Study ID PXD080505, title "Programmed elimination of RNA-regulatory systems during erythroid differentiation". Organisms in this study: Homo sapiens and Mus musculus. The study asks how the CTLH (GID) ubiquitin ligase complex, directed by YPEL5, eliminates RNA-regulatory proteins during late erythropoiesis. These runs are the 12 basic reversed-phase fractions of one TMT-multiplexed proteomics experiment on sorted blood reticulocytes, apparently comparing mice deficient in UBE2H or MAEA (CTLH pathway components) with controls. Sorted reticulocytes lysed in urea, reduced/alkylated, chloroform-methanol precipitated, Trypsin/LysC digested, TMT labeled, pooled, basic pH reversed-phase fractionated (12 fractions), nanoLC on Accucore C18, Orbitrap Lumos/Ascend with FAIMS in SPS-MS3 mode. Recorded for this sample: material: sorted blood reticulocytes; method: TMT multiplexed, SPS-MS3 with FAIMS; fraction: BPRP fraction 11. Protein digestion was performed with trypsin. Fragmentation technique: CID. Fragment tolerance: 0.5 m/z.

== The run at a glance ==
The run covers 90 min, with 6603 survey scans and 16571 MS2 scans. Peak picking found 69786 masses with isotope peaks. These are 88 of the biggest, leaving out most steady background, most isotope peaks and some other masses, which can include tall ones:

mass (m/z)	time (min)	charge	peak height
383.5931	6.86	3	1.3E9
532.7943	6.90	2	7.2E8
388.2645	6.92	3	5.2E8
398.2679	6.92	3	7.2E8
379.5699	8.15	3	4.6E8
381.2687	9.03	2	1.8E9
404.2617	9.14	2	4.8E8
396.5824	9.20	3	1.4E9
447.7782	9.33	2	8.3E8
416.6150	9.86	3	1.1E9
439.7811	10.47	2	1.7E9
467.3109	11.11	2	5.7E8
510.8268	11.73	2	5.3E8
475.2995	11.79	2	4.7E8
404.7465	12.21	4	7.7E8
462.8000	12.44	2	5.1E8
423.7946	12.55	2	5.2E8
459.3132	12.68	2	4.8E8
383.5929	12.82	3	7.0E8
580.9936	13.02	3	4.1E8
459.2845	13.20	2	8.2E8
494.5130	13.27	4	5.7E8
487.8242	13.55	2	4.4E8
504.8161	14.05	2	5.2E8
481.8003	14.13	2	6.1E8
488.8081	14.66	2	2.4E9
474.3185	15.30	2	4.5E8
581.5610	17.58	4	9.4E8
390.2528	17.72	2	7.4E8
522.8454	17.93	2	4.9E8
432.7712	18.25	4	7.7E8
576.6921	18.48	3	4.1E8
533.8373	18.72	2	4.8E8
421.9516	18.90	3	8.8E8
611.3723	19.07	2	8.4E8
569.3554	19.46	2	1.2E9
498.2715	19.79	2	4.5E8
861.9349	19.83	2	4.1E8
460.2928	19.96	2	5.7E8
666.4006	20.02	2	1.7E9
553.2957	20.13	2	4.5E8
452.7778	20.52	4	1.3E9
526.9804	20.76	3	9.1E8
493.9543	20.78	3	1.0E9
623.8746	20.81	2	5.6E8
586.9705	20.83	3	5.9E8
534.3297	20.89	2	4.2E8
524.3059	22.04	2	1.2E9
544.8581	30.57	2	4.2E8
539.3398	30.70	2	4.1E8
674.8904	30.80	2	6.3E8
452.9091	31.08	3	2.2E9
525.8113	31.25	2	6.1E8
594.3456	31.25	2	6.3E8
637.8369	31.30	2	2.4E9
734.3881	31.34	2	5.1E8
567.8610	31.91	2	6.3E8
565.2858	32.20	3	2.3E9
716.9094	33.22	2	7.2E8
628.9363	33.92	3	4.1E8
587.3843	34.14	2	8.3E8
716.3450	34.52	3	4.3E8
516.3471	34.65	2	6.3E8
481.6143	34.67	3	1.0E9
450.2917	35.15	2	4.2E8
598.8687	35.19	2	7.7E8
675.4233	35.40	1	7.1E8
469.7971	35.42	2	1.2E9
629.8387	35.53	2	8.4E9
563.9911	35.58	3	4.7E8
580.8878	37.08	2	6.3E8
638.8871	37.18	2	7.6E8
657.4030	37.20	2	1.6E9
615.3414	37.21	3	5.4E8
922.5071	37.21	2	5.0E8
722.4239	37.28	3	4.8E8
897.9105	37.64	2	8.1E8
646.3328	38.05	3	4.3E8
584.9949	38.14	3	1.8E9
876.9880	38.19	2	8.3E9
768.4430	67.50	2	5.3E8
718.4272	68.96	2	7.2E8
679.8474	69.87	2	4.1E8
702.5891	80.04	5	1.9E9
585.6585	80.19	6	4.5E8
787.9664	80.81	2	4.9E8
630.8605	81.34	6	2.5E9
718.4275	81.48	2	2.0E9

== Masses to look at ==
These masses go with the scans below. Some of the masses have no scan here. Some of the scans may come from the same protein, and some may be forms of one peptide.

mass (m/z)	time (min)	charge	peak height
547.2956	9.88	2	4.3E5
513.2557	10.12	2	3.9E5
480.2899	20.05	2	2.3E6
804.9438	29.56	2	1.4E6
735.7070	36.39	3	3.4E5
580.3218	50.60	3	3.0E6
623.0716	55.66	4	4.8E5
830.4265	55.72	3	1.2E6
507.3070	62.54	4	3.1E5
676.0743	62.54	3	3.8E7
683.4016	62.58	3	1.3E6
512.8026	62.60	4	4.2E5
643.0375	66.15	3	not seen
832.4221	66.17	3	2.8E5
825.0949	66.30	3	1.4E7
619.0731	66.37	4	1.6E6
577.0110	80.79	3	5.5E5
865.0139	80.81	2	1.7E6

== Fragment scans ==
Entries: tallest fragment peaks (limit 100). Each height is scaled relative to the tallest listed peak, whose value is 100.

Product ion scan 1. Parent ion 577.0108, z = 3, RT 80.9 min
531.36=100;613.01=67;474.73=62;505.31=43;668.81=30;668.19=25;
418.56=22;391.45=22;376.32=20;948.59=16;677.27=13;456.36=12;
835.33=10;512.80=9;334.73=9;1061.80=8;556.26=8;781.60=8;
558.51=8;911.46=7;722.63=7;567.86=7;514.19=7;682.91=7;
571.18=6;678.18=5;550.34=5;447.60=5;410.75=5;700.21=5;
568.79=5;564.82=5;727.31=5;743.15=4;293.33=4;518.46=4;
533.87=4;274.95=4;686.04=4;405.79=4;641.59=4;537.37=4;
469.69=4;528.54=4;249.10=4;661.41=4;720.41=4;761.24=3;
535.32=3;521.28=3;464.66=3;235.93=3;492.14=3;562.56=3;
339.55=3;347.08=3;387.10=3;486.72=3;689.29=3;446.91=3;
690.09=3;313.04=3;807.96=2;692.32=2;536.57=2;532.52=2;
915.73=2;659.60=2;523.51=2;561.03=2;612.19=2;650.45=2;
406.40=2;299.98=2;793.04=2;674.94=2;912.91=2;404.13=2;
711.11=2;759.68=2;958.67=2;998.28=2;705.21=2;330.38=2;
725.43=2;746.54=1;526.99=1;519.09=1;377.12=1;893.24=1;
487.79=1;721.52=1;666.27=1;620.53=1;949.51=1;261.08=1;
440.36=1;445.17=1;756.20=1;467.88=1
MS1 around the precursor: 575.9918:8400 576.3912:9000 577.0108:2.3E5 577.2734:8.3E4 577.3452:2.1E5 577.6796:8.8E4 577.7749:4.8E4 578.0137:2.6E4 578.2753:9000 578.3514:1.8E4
Top candidate: [TMT6plex]-YSELIILYEK[TMT6plex]
P(correct): 99%
Also possible: none close
Annotated peaks:
376.32: y1
505.31: y2
334.73: y3++
781.60: y4
391.45: y4++
835.33: b5
418.56: b5++
948.59: b6
474.73: b6++
1061.80: b7
531.36: b7++
613.01: b8++
677.27: b9++
377.12: y1 iso1
949.51: b6 iso1

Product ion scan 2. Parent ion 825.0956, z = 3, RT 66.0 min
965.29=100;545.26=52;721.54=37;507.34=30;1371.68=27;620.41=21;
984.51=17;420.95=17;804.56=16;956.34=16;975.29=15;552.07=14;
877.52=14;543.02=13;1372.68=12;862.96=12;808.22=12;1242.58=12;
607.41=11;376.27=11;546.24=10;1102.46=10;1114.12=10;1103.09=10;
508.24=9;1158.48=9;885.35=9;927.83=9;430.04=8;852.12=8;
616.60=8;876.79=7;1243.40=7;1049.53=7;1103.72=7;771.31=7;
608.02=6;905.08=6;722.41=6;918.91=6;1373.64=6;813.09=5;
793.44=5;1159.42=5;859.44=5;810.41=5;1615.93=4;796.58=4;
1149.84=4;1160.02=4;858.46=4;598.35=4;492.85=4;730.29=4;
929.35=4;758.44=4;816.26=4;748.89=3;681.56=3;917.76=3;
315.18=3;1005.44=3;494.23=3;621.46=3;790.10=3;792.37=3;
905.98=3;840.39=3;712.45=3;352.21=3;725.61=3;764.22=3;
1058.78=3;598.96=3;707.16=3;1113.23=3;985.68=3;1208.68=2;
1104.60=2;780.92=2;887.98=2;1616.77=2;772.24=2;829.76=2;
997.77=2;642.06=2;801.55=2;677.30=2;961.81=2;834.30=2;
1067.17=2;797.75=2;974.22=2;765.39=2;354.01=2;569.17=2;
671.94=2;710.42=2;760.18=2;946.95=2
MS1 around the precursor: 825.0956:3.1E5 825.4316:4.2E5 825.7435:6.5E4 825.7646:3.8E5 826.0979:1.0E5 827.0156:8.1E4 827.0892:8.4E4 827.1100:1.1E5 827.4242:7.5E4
Top candidate: [TMT6plex]-LSDPEGGVEEEPFHTIMK[TMT6plex]
P(correct): 99%
Also possible: none close
Annotated peaks:
376.27: y1
507.34: y2
620.41: y3
721.54: y4
858.46: y5
430.04: y5++
552.07: y7++
852.12: y13++
965.29: y15++
545.26: b3
885.35: b7
984.51: b8
1242.58: b10
1371.68: b11
808.22: b13++
927.83: b15++
1049.53: b17++
810.41: b6-H2O
315.18: a1
508.24: y2 iso1
546.24: b3 iso1
621.46: y3 iso1
722.41: y4 iso1
985.68: b8 iso1
1243.40: b10 iso1
1372.68: b11 iso1

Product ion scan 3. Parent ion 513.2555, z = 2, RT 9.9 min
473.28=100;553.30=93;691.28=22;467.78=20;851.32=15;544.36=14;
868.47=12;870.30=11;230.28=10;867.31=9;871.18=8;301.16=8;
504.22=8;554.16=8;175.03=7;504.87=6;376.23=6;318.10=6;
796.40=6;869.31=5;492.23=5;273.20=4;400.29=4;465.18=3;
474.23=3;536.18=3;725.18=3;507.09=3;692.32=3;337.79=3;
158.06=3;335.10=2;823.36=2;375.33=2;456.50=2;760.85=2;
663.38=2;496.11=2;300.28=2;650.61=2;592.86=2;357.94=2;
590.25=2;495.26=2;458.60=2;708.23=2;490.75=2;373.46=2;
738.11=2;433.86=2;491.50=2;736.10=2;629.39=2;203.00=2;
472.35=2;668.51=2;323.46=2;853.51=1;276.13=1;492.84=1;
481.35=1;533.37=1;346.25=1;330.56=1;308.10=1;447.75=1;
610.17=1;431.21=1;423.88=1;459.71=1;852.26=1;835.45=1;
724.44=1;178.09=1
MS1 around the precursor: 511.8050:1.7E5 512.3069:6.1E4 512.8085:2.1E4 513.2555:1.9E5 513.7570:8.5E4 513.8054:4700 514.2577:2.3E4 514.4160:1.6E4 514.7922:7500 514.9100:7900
Top candidate: [TMT6plex]-AGDAFC[Carbamidomethyl]R
P(correct): 99%
Also possible: none close
Annotated peaks:
175.03: y1
335.10: y2
553.30: y4
725.18: y6
301.16: b1
473.28: b3
544.36: b4
691.28: b5
851.32: b6
158.06: y1-NH3
318.10: y2-NH3
465.18: y3-NH3
536.18: y4-NH3
273.20: a1
823.36: a6
504.22: prec-H2O++
474.23: b3 iso1
554.16: y4 iso1
692.32: b5 iso1
852.26: b6 iso1

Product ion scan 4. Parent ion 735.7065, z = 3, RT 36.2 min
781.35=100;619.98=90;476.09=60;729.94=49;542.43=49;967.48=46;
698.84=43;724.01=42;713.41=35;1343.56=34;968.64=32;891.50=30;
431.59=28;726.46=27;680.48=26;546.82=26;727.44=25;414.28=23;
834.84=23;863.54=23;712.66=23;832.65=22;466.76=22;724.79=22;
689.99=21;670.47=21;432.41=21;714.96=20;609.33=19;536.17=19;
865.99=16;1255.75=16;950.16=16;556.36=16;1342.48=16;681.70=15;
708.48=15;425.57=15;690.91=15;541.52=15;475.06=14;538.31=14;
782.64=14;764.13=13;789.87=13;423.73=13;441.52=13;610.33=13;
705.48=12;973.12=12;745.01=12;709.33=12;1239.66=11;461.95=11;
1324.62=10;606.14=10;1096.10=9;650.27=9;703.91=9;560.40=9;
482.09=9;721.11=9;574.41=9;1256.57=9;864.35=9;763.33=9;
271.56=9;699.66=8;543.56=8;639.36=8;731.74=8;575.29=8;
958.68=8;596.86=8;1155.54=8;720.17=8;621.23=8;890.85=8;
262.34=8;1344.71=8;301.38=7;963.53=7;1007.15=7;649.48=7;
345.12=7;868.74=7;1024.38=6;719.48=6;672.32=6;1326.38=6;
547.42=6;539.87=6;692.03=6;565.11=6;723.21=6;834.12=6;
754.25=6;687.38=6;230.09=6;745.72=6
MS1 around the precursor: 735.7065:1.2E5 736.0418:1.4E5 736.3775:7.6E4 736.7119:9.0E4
Top candidate: [TMT6plex]-AIQPSHSC[Carbamidomethyl]QWTAALYSR
P(correct): 99%
Also possible: none close
Annotated peaks:
538.31: y4
609.33: y5
680.48: y6
781.35: y7
967.48: y8
1255.75: y10
832.65: y14++
414.28: b2
542.43: b3
639.36: b4
726.46: b5
863.54: b6
476.09: b7++
619.98: b9++
890.85: b14++
708.48: b5-H2O
546.82: b8-H2O++
703.91: b10-H2O++
789.87: b12-H2O++
963.53: b15-H2O++
1007.15: b16-H2O++
763.33: b11++ or y7-H2O
729.94: prec-H2O+++
543.56: b3 iso1
864.35: b6 iso1
968.64: y8 iso1
1256.57: y10 iso1

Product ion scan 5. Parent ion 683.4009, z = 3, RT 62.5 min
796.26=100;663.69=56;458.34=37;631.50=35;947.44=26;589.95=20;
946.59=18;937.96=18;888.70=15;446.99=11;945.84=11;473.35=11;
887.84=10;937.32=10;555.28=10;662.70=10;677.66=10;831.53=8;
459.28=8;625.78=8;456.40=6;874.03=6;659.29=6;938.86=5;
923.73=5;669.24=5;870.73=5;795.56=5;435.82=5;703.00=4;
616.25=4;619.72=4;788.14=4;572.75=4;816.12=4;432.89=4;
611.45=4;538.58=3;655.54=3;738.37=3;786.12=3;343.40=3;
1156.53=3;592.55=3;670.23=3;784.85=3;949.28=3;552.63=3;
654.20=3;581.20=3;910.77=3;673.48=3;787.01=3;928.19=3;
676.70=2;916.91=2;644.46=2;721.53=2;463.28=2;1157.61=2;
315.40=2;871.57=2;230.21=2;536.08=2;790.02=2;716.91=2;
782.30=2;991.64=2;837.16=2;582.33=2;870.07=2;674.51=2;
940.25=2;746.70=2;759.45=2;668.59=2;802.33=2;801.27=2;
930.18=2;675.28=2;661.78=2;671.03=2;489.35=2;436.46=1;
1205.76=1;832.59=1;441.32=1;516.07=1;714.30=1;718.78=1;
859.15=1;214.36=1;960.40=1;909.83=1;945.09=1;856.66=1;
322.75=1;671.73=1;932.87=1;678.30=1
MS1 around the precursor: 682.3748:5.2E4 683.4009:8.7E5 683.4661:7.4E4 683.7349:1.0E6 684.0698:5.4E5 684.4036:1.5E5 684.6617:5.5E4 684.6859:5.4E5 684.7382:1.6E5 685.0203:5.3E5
Top candidate: [TMT6plex]-GK[TMT6plex]PEIVGSNLDALVR plus a sodium ion in place of a proton (+21.982 Da), site not determined
P(correct): 90%
Also possible: none close
Annotated peaks:
458.34: y4
1156.53: y11
703.00: y13++
644.46: b2
446.99: b4++
796.26: b11++
831.53: b12++
937.96: b14++
555.28: y5-H2O
677.66: prec-H2O+++
459.28: y4 iso1
1157.61: y11 iso1

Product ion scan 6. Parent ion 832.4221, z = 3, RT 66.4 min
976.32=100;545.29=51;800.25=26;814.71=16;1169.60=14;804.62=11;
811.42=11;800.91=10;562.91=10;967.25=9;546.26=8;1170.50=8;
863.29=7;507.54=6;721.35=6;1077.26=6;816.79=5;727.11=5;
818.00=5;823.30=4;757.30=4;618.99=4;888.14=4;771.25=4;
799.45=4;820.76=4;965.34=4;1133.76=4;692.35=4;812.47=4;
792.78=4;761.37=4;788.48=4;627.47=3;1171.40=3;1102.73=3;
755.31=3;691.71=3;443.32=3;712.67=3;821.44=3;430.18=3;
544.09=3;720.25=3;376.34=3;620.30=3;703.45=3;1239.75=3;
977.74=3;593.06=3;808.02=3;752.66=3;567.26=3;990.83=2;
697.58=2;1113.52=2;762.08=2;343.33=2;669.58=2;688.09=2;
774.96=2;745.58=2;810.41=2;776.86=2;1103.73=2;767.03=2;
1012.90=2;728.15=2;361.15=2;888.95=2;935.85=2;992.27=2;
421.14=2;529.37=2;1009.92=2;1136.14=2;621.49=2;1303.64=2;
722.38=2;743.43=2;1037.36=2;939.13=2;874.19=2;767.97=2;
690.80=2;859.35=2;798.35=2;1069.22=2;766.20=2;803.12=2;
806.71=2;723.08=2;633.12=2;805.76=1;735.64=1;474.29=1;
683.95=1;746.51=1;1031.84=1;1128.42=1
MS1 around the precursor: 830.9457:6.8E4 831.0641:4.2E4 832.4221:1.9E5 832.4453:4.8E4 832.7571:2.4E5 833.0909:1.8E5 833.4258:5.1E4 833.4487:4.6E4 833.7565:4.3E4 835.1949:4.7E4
Relative to scan 2, the neutral mass is about 21.98 Da heavier. The peaks in common include that scan's b3, y1, y3 and y4. Shifted by that mass, divided by the ion's charge: that scan's y15++ to 976.32.
Top candidate: [TMT6plex]-LSDPEGGVEEEPFHTIMK[TMT6plex], carrying a sodium ion in place of a proton (+21.982 Da) at an undetermined site
P(correct): 90%
Also possible: none close
Annotated peaks:
376.34: y1
620.30: y3
721.35: y4
976.32: y15++
343.33: b1
430.18: b2
545.29: b3
771.25: b5
1113.52: b9
703.45: y4-H2O
800.25: a6
546.26: b3 iso1
722.38: y4 iso1

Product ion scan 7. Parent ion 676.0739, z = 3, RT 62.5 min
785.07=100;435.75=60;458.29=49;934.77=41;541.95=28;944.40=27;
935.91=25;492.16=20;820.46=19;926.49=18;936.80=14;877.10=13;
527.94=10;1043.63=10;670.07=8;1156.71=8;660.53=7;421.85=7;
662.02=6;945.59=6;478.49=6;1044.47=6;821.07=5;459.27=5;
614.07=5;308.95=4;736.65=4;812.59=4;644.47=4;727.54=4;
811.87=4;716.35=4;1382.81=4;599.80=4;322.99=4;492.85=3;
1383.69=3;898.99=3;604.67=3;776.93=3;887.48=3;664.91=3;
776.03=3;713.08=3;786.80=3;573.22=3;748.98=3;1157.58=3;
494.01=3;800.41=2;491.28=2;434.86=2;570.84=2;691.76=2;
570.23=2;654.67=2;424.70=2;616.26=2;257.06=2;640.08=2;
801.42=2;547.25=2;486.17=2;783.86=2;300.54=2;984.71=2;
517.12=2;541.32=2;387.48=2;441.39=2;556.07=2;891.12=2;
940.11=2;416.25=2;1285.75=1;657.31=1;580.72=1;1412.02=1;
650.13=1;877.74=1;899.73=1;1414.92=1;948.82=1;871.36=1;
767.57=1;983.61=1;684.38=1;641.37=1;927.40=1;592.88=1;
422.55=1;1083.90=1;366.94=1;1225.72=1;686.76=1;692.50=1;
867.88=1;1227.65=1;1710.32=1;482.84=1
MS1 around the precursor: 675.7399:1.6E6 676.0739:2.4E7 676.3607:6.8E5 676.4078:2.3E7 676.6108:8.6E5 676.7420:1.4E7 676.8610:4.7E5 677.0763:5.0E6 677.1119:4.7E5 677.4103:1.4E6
Against scan 5, the neutral mass is about 21.98 Da lighter. Recurring here: scan 5's b2, y4 and y11. Moved by the same mass, divided by the ion's charge: that scan's b4++ to 435.75, b11++ to 785.07, b12++ to 820.46, y13++ to 691.76.
Top candidate: [TMT6plex]-GK[TMT6plex]PEIVGSNLDALVR
P(correct): 99%
Also possible: none close
Annotated peaks:
458.29: y4
573.22: y5
800.41: y7
887.48: y8
944.40: y9
1043.63: y10
1156.71: y11
1382.81: y13
691.76: y13++
644.47: b2
322.99: b2++
435.75: b4++
492.16: b5++
541.95: b6++
614.07: b8++
727.54: b10++
785.07: b11++
820.46: b12++
877.10: b13++
662.02: b9-H2O++
776.03: b11-H2O++
926.49: b14++ or y9-H2O
670.07: prec-H2O+++
459.27: y4 iso1
945.59: y9 iso1
1044.47: y10 iso1
1157.58: y11 iso1
1383.69: y13 iso1

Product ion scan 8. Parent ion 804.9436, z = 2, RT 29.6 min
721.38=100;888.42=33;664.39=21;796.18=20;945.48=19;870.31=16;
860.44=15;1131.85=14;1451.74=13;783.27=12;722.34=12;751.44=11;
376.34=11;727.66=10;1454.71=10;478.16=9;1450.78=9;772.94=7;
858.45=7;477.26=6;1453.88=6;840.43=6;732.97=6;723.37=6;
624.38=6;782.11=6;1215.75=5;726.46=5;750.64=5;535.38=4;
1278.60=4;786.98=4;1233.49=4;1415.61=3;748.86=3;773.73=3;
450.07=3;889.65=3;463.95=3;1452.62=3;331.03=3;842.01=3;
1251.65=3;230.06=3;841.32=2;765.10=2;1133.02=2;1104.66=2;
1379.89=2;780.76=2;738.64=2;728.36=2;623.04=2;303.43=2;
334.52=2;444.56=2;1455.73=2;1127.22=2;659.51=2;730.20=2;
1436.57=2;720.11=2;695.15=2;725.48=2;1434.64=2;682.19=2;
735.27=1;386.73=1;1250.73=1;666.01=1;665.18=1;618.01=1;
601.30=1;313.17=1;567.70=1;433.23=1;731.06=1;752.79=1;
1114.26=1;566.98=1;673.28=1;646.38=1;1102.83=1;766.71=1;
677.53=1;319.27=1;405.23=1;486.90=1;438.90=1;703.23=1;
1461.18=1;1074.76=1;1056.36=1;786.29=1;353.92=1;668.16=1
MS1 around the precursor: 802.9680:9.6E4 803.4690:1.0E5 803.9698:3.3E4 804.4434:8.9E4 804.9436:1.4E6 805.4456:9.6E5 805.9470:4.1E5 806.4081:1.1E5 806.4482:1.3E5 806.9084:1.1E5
Top candidate: [TMT6plex]-TFGESHPFTK[TMT6plex]
P(correct): 99%
Also possible: none close
Annotated peaks:
376.34: y1
477.26: y2
624.38: y3
721.38: y4
858.45: y5
945.48: y6
1131.85: y8
1278.60: y9
331.03: b1
478.16: b2
535.38: b3
664.39: b4
751.44: b5
888.42: b6
1233.49: b9
840.43: y5-H2O
870.31: b6-H2O
1215.75: b9-H2O
860.44: a6
796.18: prec-H2O++
722.34: y4 iso1
841.32: y5-H2O iso1
1133.02: y8 iso1

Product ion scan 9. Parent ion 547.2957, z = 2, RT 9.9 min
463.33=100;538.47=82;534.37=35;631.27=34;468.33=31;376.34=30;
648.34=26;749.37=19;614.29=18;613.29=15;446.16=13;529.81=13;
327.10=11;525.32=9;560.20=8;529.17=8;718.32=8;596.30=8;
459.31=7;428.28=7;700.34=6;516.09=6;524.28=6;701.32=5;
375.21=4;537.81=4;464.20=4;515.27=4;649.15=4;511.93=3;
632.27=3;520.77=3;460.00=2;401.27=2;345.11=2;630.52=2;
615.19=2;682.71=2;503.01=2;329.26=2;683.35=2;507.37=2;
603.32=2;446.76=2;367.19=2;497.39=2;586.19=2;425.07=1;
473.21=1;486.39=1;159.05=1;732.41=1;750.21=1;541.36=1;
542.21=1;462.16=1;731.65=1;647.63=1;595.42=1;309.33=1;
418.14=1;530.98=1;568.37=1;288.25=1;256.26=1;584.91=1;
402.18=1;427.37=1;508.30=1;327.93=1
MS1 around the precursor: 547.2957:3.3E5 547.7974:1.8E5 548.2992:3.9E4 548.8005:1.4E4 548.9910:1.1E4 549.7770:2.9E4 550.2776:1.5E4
Top candidate: ASWTNASK[TMT6plex]
P(correct): 99%
Also possible: none close
Annotated peaks:
376.34: y1
463.33: y2
534.37: y3
648.34: y4
749.37: y5
375.21: y5++
468.33: y6++
511.93: y7++
345.11: b3
446.16: b4
560.20: b5
631.27: b6
718.32: b7
327.10: b3-H2O
428.28: b4-H2O
613.29: b6-H2O
614.29: b6-NH3
700.34: b7-H2O
538.47: prec-H2O++
464.20: y2 iso1
615.19: b6-NH3 iso1
632.27: b6 iso1
649.15: y4 iso1
750.21: y5 iso1

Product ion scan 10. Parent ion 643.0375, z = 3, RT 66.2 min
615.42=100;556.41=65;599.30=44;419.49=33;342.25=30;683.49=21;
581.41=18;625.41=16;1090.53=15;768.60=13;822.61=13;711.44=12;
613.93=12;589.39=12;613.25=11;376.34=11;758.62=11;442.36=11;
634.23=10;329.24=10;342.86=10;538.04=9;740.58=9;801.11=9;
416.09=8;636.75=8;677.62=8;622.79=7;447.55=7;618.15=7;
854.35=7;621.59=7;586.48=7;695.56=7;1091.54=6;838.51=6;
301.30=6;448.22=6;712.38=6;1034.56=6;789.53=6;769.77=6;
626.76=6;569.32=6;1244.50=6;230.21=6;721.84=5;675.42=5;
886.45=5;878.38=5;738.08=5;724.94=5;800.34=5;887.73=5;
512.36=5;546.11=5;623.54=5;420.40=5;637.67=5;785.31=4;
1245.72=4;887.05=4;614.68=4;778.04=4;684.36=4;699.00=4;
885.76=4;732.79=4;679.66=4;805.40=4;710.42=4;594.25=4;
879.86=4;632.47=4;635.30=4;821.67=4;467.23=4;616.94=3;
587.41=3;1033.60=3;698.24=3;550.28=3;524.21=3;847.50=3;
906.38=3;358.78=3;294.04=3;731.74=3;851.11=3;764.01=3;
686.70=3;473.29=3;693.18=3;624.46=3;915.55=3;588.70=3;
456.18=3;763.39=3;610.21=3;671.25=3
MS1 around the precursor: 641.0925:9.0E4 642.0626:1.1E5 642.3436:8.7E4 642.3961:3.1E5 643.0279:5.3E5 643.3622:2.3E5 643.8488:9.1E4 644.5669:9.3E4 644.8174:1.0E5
Top candidate: [TMT6plex]-M[Oxidation]LVSLDEGPGPPIK[TMT6plex]
P(correct): 99%
Also possible: none close
Annotated peaks:
376.34: y1
586.48: y3
683.49: y4
342.25: y4++
740.58: y5
419.49: y6++
512.36: y8++
589.39: b3
789.53: b5
1033.60: b7
1090.53: b8
613.93: b10-H2O++
587.41: y3 iso1
684.36: y4 iso1
1091.54: b8 iso1

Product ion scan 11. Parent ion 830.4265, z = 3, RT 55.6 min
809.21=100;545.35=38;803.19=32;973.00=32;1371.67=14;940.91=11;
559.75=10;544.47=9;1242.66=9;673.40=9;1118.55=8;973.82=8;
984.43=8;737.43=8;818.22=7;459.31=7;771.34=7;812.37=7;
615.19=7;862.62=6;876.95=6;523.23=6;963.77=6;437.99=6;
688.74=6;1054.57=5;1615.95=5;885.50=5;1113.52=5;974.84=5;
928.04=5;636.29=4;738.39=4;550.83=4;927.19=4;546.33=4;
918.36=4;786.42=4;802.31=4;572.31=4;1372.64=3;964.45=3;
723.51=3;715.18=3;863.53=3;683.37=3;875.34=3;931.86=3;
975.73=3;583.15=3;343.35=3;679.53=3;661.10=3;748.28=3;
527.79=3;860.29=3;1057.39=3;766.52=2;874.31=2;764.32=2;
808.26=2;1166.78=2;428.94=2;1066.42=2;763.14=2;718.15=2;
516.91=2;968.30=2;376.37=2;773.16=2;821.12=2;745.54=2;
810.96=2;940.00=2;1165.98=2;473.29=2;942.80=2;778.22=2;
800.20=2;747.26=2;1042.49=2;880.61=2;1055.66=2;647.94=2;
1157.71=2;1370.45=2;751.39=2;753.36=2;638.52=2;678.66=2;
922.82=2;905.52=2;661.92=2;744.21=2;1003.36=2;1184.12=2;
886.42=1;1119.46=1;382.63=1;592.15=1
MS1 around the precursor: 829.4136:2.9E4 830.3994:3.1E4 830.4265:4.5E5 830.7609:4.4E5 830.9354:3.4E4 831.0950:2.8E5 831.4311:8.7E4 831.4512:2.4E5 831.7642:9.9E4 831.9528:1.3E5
Relative to scan 2, the neutral mass is about 15.99 Da heavier. The peaks in common include that scan's b3, b7, b10, b11 and y1. Moved by the same mass, divided by the ion's charge: that scan's b17++ to 1057.39, y2 to 523.23, y3 to 636.29, y4 to 737.43, y7++ to 559.75.
Top candidate: [TMT6plex]-LSDPEGGVEEEPFHTIM[Oxidation]K[TMT6plex]
P(correct): 99%
Also possible: none close
Annotated peaks:
376.37: y1
523.23: y2
636.29: y3
737.43: y4
1118.55: y7
559.75: y7++
688.74: y9++
803.19: y11++
973.00: y15++
343.35: b1
545.35: b3
771.34: b5
885.50: b7
1113.52: b9
1242.66: b10
1371.67: b11
876.95: b14++
1057.39: b17++
546.33: b3 iso1
738.39: y4 iso1
886.42: b7 iso1
1119.46: y7 iso1
1372.64: b11 iso1

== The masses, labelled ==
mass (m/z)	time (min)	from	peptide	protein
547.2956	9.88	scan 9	ASWTNASK[TMT6plex]	Usp9x (or a close relative)
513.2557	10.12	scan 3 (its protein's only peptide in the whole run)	[TMT6plex]-AGDAFC[Carbamidomethyl]R	Ctu2 (rests on one peptide)
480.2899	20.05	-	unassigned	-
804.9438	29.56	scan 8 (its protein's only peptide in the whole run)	[TMT6plex]-TFGESHPFTK[TMT6plex]	Lta4h (rests on one peptide)
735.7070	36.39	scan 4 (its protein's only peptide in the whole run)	[TMT6plex]-AIQPSHSC[Carbamidomethyl]QWTAALYSR	Ubash3a (rests on one peptide)
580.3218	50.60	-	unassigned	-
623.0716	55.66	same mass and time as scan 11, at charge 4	[TMT6plex]-LSDPEGGVEEEPFHTIM[Oxidation]K[TMT6plex]	Ncapd2
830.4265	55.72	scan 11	[TMT6plex]-LSDPEGGVEEEPFHTIM[Oxidation]K[TMT6plex]	Ncapd2
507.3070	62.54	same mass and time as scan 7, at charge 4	[TMT6plex]-GK[TMT6plex]PEIVGSNLDALVR	Ncapd2
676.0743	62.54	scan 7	[TMT6plex]-GK[TMT6plex]PEIVGSNLDALVR	Ncapd2
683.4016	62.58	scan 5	[TMT6plex]-GK[TMT6plex]PEIVGSNLDALVR, carrying a sodium ion in place of a proton (+21.982 Da) at an undetermined site	Ncapd2
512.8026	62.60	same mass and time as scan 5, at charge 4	[TMT6plex]-GK[TMT6plex]PEIVGSNLDALVR + a sodium ion in place of a proton (+21.982 Da) (site open)	Ncapd2
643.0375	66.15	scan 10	[TMT6plex]-M[Oxidation]LVSLDEGPGPPIK[TMT6plex]	Usp9x (or a close relative)
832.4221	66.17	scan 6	[TMT6plex]-LSDPEGGVEEEPFHTIMK[TMT6plex] with a sodium ion in place of a proton (+21.982 Da) (unlocalised)	Ncapd2
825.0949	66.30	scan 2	[TMT6plex]-LSDPEGGVEEEPFHTIMK[TMT6plex]	Ncapd2
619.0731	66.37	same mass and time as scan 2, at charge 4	[TMT6plex]-LSDPEGGVEEEPFHTIMK[TMT6plex]	Ncapd2
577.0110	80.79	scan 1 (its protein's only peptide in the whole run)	[TMT6plex]-YSELIILYEK[TMT6plex]	Vps39 (rests on one peptide)
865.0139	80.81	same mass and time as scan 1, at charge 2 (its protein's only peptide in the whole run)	[TMT6plex]-YSELIILYEK[TMT6plex]	Vps39 (rests on one peptide)

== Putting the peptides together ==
- Scans 2, 5, 6, 7 and 11: 2 peptides of Condensin complex subunit 1 (Ncapd2, Q8K2Z4). These scans cover residues 774-788 and 1164-1181 of its 1392 residues.
- Scans 9 and 10: 2 peptides of Ubiquitin carboxyl-terminal hydrolase 9X (Usp9x, P70398). These scans cover residues 474-481 and 2206-2219 of its 2559 residues. Each could also come from a close relative.